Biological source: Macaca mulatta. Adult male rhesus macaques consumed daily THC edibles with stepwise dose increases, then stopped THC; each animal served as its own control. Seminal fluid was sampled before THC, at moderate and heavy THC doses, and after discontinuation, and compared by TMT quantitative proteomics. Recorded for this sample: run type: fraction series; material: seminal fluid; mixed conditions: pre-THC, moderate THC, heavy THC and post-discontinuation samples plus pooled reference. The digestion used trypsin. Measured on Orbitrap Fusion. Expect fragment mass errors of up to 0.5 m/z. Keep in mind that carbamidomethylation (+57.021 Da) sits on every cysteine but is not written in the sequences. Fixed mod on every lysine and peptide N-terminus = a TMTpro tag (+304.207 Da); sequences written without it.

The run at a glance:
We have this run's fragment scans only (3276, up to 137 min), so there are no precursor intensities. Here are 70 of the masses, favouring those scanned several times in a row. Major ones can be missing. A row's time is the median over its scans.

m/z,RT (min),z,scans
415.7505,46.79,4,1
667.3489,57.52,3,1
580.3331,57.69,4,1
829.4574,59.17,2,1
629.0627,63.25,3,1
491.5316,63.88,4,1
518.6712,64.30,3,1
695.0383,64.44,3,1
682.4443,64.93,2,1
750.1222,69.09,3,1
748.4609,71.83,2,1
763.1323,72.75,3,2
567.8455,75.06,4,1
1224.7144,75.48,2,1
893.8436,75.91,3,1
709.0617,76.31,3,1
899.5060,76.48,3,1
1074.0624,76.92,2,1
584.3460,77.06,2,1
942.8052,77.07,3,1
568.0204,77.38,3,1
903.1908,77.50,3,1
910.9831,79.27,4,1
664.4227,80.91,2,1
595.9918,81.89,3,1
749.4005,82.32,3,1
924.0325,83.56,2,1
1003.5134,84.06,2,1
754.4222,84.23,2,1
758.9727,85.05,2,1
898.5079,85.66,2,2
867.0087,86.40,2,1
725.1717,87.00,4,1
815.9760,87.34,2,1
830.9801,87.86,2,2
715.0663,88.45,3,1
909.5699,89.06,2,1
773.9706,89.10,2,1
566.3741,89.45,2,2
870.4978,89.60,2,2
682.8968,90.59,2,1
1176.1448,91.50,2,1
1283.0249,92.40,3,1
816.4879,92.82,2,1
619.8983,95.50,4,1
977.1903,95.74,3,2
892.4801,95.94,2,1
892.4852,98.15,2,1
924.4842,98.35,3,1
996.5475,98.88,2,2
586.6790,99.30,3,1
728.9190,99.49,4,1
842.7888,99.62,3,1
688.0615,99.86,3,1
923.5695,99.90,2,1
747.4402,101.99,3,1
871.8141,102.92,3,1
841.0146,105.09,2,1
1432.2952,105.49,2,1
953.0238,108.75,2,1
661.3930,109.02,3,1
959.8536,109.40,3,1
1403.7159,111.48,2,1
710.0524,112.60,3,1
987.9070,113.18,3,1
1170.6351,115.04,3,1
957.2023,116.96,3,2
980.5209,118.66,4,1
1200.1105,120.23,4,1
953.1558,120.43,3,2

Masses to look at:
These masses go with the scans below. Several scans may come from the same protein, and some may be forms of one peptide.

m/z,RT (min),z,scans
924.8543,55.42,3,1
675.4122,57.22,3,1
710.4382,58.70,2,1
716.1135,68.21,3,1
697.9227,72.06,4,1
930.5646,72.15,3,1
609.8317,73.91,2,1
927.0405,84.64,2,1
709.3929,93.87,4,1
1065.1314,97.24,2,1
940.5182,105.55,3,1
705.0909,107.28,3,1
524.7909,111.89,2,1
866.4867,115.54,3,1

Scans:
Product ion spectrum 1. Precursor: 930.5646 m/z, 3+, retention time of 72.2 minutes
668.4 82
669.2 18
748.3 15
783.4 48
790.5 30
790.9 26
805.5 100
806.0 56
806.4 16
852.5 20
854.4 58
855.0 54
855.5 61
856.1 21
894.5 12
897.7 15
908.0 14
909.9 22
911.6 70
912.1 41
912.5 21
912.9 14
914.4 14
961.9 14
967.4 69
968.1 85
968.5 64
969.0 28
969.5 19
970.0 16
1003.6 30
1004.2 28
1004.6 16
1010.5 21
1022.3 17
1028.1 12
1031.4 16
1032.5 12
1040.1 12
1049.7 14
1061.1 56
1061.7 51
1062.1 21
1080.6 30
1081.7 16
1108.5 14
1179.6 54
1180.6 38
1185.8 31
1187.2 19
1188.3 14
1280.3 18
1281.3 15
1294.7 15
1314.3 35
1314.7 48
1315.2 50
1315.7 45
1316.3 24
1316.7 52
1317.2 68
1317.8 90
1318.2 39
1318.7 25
Likeliest peptide: DKPLKDVIIADCGK at M+1
ID confidence: confident, 99%
From: Peptidyl-prolyl cis-trans isomerase (PPIB, F7HFK5)
Peak annotations:
805.5: b6²⁺
968.1: b9²⁺
668.4: y3
911.6: b8²⁺
967.4: y6
854.4: y5
1061.1: b11²⁺
855.0: b7²⁺
1179.6: y8
783.4: y4
1180.6: y8 13C
1080.6: y7
1003.6: b10²⁺
852.5: b2
669.2: y3 13C
1081.7: y7 13C
1294.7: y9

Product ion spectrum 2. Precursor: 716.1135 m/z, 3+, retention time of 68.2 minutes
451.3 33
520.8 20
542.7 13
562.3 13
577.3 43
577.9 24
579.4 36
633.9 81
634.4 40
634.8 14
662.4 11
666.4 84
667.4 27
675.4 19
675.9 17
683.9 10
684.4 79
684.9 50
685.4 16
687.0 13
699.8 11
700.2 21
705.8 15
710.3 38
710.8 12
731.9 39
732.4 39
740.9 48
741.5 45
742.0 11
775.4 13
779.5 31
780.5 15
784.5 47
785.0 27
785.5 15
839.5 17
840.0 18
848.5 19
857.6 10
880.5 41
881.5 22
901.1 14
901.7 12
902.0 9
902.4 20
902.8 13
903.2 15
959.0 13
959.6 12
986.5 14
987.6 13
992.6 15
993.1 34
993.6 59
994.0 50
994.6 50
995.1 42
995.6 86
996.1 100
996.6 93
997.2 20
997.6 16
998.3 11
Likeliest peptide: SSKELLTLSQK
ID confidence: confident, 99%
From: Carboxylic ester hydrolase (CES5A, F7AIM4)
Peak annotations:
666.4: y3
633.9: b6²⁺
684.4: b7²⁺
993.6: y6
740.9: b8²⁺
784.5: b9²⁺
577.3: b5²⁺
880.5: y5
710.3: prec-H2O³⁺
579.4: y2
451.3: y1
779.5: y4
667.4: y3 13C
881.5: y5 13C
520.8: b4²⁺
848.5: b10²⁺
780.5: y4 13C
562.3: y2-NH3

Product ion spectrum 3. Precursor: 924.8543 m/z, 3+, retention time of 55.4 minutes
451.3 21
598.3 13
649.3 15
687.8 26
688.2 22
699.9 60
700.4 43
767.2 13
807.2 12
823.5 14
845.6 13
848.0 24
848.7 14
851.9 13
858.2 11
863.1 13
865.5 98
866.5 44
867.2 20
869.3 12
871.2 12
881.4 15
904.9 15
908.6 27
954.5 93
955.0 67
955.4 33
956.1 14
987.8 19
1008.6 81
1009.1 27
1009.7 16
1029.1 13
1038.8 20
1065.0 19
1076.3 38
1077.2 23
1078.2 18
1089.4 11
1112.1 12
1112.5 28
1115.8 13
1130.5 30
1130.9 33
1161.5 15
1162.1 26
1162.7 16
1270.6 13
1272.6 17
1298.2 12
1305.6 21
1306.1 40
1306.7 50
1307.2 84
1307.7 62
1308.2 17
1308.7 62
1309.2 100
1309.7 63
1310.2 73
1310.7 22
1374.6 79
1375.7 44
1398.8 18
Likeliest peptide: HRPQCFEDTKPAFVK
ID confidence: confident, 99%
From: Carboxylic ester hydrolase (CES5A, F7AIM4)
Peak annotations:
865.5: y5
954.5: b10²⁺
1374.6: b8
699.9: y7²⁺
1375.7: b8 13C
866.5: y5 13C
1130.5: b6
687.8: b8²⁺
451.3: y1
1038.8: b12²⁺
1398.8: y7
1161.5: b14²⁺
823.5: b4
598.3: b2
1112.1: b13²⁺

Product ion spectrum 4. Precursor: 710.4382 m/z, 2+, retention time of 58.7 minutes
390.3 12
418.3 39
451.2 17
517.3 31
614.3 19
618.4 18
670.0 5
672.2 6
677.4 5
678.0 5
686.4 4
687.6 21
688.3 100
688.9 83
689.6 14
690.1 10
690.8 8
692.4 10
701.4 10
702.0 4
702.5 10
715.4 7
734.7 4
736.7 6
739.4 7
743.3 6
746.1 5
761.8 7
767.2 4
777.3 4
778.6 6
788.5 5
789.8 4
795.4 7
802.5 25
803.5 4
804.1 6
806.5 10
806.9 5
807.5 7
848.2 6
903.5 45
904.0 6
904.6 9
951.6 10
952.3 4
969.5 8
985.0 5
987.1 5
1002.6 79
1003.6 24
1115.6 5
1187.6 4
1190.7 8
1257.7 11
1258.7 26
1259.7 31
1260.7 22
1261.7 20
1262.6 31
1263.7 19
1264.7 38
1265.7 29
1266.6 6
Likeliest peptide: IVTSTYK
ID confidence: confident, 99%
From: Cathepsin Z (CTSZ, G7N4B3)
Peak annotations:
1002.6: y6
903.5: y5
418.3: b1
517.3: b2
802.5: y4
1003.6: y6 13C
614.3: y2
618.4: b3
451.2: y1
390.3: a1
806.5: b5
701.4: prec-H2O²⁺
951.6: b6-H2O
969.5: b6
715.4: y3
788.5: b5-H2O
677.4: a4
803.5: y4 13C

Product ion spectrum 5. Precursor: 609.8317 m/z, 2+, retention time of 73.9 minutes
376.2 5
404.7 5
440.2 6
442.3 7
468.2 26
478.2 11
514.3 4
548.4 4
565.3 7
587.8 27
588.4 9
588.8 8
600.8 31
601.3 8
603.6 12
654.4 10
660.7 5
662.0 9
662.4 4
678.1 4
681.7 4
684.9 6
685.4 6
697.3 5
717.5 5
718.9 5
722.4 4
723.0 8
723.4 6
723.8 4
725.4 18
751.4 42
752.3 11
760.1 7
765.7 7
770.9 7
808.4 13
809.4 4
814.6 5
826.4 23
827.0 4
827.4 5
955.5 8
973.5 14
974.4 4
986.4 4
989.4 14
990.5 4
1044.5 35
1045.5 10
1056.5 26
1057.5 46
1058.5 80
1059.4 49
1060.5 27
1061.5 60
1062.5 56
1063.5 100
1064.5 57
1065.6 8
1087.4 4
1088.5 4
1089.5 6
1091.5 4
Likeliest peptide: YWATFAR
ID confidence: confident, 99%
From: Carboxylic ester hydrolase (CES5A, F7AIM4)
Peak annotations:
751.4: y6
1044.5: b6
600.8: prec-H2O²⁺
468.2: b1
826.4: b4
725.4: b3
973.5: b5
808.4: b4-H2O
752.3: y6 13C
654.4: b2
1045.5: b6 13C
955.5: b5-H2O
565.3: y5
440.2: a1
809.4: b4-H2O 13C
974.4: b5 13C

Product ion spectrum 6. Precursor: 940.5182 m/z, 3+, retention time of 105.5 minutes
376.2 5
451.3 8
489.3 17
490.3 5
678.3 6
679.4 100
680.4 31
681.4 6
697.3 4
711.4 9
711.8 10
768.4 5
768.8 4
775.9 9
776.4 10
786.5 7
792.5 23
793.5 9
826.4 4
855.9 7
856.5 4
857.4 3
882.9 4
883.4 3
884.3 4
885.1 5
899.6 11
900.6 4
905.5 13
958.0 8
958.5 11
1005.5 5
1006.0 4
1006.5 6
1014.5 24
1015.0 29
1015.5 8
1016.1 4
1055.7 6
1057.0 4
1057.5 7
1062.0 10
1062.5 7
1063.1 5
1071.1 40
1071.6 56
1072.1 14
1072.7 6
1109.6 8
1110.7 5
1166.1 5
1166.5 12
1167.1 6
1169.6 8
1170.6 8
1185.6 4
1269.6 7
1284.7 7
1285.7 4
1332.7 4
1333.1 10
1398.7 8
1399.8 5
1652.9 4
Likeliest peptide: AIPSIIGVN[Deamidated]NHECGFLLPMK
ID confidence: tentative, 50%
Lower-ranked matches: AIPSIIGVNN[Deamidated]HECGFLLPMK, tentative, 50%
Positional isomers that this scan does not fully resolve.
From: Carboxylic ester hydrolase (CES5A, F7AIM4)
Peak annotations (best match):
679.4: y3
1071.6: b17²⁺
680.4: y3 13C
1015.0: b16²⁺
792.5: y4
489.3: b2
905.5: y5
1166.5: y18²⁺
899.6: b6
1062.0: b17-H2O²⁺
711.8: b11²⁺
793.5: y4 13C
775.9: b12²⁺
958.0: b15²⁺
451.3: y1
1398.7: y9
1109.6: y7
786.5: b5
1284.7: b10
855.9: b13²⁺
1269.6: y8
1055.7: b8
490.3: b2 13C
1399.8: y9 13C
376.2: b1
1005.5: b16-H2O²⁺
1285.7: b10 13C
1185.6: b19²⁺
884.3: b14²⁺
900.6: b6 13C
882.9: y12²⁺
768.8: y10²⁺

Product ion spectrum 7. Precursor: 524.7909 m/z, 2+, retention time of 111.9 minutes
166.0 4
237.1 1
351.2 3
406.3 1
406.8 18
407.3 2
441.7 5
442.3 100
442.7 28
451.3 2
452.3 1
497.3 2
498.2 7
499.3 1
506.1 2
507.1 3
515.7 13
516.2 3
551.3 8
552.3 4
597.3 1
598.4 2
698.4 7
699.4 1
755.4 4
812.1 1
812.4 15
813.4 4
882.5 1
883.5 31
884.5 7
Likeliest peptide: FVFGGAF
ID confidence: confident, 99%
From: Carboxylic ester hydrolase (CES5A, F7AIM4)
Peak annotations:
883.5: b6
812.4: b5
515.7: prec-H2O²⁺
551.3: b2
884.5: b6 13C
698.4: b3
498.2: y5
166.0: y1
755.4: b4
813.4: b5 13C
351.2: y4
237.1: y2
699.4: b3 13C
499.3: y5 13C

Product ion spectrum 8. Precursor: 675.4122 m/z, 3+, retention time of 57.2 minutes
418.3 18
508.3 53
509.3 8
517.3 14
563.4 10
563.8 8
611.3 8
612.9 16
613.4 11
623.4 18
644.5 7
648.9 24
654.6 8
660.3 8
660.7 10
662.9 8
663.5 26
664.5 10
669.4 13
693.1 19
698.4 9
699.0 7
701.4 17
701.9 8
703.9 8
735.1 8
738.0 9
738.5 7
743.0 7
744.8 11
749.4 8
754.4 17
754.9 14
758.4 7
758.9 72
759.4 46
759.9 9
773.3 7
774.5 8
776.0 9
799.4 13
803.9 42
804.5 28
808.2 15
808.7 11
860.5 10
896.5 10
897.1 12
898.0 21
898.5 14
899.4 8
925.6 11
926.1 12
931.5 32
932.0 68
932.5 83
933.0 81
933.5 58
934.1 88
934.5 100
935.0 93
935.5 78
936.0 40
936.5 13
Likeliest peptide: IVTSTYKDGK
ID confidence: confident, 99%
From: Cathepsin Z (CTSZ, G7N4B3)
Peak annotations:
758.9: b8²⁺
508.3: y2
803.9: y9²⁺
623.4: y3
418.3: b1
754.4: y8²⁺
701.4: b7²⁺
517.3: b2
660.7: y6²⁺
509.3: y2 13C
703.9: y7²⁺

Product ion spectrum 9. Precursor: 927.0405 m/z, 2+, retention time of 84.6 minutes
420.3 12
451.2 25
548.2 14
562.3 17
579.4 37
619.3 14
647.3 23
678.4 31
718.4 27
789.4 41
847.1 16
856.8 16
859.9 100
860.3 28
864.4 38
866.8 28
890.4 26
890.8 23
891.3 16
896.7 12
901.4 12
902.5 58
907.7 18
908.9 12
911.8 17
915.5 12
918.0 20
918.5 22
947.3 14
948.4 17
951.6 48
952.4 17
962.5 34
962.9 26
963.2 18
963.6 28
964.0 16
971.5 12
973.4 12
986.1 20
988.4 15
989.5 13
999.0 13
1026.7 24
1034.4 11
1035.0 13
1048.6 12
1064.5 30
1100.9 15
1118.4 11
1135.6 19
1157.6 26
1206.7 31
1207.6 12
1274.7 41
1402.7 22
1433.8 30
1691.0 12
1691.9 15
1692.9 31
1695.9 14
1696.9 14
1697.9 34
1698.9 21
Likeliest peptide: DQVAALSWVQK
ID confidence: confident, 99%
From: Carboxylic ester hydrolase (CES5A, F7AIM4)
Peak annotations:
902.5: b6
951.6: y5
789.4: b5
1274.7: b9
864.4: y4
579.4: y2
678.4: y3
1206.7: y8
1433.8: y10
1064.5: y6
718.4: b4
1157.6: b8-H2O
451.2: y1
647.3: b3
1402.7: b10
918.0: prec-H2O²⁺
1135.6: y7
562.3: y2-NH3
952.4: y5 13C
548.2: b2
619.3: a3
1207.6: y8 13C
971.5: b7-H2O
420.3: b1

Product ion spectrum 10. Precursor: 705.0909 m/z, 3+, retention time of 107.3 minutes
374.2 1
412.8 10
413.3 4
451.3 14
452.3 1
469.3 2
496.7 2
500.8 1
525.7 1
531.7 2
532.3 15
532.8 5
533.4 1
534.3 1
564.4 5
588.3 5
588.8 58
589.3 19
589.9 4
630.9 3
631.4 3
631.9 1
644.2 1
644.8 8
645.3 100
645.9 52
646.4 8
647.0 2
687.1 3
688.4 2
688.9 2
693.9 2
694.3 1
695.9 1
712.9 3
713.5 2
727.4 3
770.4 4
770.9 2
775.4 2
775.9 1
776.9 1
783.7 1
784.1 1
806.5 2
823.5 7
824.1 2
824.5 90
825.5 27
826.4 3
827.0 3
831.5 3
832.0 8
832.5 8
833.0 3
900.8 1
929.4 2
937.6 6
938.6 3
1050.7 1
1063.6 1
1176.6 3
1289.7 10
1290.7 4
Likeliest peptide: AIMESGVAIIPYLK
ID confidence: fairly confident, 90%
From: Carboxylic ester hydrolase (CES5A, F7AIM4)
Peak annotations:
645.3: b10²⁺
824.5: y4
588.8: b9²⁺
825.5: y4 13C
532.3: b8²⁺
451.3: y1
412.8: y4²⁺
1289.7: b10
832.0: b13²⁺
937.6: y5
564.4: y2
1290.7: b10 13C
938.6: y5 13C
727.4: y3
1176.6: b9
469.3: y5²⁺
775.4: b12²⁺
496.7: b7²⁺
452.3: y1 13C
1063.6: b8

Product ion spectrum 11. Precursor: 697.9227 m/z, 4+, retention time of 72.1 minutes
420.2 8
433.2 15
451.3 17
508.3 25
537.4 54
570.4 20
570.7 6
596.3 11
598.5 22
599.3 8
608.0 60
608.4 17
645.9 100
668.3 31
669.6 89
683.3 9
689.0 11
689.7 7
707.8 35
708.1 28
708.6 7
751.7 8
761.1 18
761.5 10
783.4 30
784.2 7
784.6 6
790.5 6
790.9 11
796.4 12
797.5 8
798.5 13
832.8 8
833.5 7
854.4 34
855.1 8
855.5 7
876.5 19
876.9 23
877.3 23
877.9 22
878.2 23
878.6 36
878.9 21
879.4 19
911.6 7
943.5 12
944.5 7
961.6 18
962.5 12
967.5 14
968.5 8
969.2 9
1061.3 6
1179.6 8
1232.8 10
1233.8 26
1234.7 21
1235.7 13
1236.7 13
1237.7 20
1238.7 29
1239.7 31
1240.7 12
Likeliest peptide: DKPLKDVIIADCGK
ID confidence: confident, 99%
From: Peptidyl-prolyl cis-trans isomerase (PPIB, F7HFK5)
Peak annotations:
645.9: b9³⁺
669.6: b10³⁺
608.0: b8³⁺ or y11-H2O³⁺
707.8: b11³⁺
854.4: y5
668.3: y3
783.4: y4
508.3: y2
451.3: y1
433.2: y1-H2O
967.5: y6
969.2: y12²⁺
968.5: y6 13C
1179.6: y8
420.2: b1
784.2: y4 13C
1061.3: b11²⁺
790.5: y13³⁺

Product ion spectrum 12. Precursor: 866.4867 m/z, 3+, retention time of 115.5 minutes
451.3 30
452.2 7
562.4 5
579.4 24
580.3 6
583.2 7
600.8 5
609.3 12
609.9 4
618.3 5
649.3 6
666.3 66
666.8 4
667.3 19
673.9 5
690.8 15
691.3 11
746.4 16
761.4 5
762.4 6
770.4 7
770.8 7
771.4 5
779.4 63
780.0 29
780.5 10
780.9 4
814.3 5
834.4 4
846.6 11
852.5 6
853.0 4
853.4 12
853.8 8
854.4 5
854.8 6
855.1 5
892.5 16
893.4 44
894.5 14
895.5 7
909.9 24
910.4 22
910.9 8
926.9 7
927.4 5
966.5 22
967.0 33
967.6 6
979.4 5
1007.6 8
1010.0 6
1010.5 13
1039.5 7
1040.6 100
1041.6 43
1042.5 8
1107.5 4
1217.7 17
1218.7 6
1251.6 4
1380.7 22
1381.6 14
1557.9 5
Likeliest peptide: VVDGAFFPNEPLDLLSQK
ID confidence: confident, 99%
From: Carboxylic ester hydrolase (CES5A, F7AIM4)
Peak annotations:
1040.6: b7
666.3: y3
779.4: y4
893.4: b6
1041.6: b7 13C
967.0: b15²⁺
451.3: y1
579.4: y2
909.9: b14²⁺
1380.7: b10
1217.7: y8
892.5: y5
746.4: b5
690.8: b10²⁺
1381.6: b10 13C
894.5: b6 13C
1010.5: b16²⁺
609.3: y8²⁺
1007.6: y6
452.2: y1 13C
770.4: y11-H2O²⁺
762.4: y4-NH3
649.3: y3-NH3
1218.7: y8 13C
580.3: y2 13C
562.4: y2-NH3
1557.9: y11
673.9: y9²⁺
618.3: b3
761.4: y4-H2O
853.0: y12²⁺
1251.6: b9

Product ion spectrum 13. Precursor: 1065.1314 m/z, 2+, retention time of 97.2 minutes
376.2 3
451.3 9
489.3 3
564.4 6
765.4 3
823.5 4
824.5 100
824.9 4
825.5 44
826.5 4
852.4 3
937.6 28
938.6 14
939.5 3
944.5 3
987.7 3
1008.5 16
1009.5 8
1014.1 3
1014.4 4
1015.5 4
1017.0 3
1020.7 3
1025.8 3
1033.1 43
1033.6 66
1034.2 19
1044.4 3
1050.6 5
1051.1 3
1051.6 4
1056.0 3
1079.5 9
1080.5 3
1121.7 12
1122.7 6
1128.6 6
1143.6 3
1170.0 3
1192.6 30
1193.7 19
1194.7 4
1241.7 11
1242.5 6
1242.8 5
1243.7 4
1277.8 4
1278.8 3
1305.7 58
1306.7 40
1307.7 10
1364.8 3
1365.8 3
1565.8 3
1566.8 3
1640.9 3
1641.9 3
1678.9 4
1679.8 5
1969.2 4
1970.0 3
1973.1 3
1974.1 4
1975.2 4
Against scan 10, the neutral mass is about 16.00 Da heavier. Shared peaks include scan 10's y1, y2, y4 and y5. Moved by the same mass: scan 10's b8 to 1079.5, b9 to 1192.6, b10 to 1305.7.
Likeliest peptide: AIM[Oxidation]ESGVAIIPYLK
ID confidence: confident, 99%
From: Carboxylic ester hydrolase (CES5A, F7AIM4)
Peak annotations:
824.5: y4
1033.6: y6-NH3
1305.7: b10
1306.7: b10 13C
1192.6: b9
937.6: y5
1193.7: b9 13C
1008.5: b7
938.6: y5 13C
1121.7: y7
1079.5: b8
451.3: y1
1009.5: b7 13C
1122.7: y7 13C
564.4: y2
1679.8: b13 13C
1050.6: y6
1277.8: y9
1678.9: b13
1080.5: b8 13C
852.4: b5
1364.8: y10
765.4: b4
1365.8: y10 13C
489.3: b2
1641.9: y12 13C
376.2: b1
1278.8: y9 13C
1565.8: b12
1640.9: y12
1566.8: b12 13C

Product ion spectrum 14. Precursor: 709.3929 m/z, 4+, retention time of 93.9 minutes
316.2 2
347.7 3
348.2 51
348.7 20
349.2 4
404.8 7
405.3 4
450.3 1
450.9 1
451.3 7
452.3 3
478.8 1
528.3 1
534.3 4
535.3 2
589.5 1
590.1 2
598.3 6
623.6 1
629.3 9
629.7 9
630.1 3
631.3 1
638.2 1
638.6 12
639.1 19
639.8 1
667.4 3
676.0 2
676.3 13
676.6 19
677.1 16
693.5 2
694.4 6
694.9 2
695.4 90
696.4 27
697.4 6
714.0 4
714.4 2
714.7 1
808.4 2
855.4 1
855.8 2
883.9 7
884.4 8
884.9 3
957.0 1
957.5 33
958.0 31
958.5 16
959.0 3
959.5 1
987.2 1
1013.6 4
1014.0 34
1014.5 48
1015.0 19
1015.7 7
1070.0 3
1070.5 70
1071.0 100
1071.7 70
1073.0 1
Likeliest peptide: AIPSIIGVNNHECGFLLPM[Oxidation]K
ID confidence: fairly confident, 90%
From: Carboxylic ester hydrolase (CES5A, F7AIM4)
Peak annotations:
1071.0: b17²⁺
695.4: y3
348.2: a1
1014.5: b16²⁺
957.5: b15²⁺
696.4: y3 13C
451.3: y1
883.9: b14²⁺
404.8: y4²⁺
598.3: y2
452.3: y1 13C
808.4: y4

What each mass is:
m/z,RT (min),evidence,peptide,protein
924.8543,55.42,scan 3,HRPQCFEDTKPAFVK,CES5A
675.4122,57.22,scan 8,IVTSTYKDGK,CTSZ
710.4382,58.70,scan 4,IVTSTYK,CTSZ
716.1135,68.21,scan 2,SSKELLTLSQK,CES5A
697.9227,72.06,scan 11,DKPLKDVIIADCGK,PPIB
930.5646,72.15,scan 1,DKPLKDVIIADCGK at M+1,PPIB
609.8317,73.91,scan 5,YWATFAR,CES5A
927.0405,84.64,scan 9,DQVAALSWVQK,CES5A
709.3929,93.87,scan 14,AIPSIIGVNNHECGFLLPM[Oxidation]K,CES5A
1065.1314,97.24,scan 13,AIM[Oxidation]ESGVAIIPYLK,CES5A
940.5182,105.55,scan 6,AIPSIIGVN[Deamidated]NHECGFLLPMK (site uncertain),CES5A
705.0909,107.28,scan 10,AIMESGVAIIPYLK,CES5A
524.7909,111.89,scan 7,FVFGGAF,CES5A
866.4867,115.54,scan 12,VVDGAFFPNEPLDLLSQK,CES5A

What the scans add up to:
- Scans 2, 3, 5, 6, 7, 9, 10, 12, 13 and 14: 8 peptides of Carboxylic ester hydrolase (CES5A, F7AIM4). These scans cover residues 226-236, 276-289, 324-334, 341-358, 362-381, 465-479, 488-494 and 519-525 of its 604 residues.
- Scans 4 and 8: 2 peptides of Cathepsin Z (CTSZ, G7N4B3). These scans cover residues 275-284 of its 303 residues.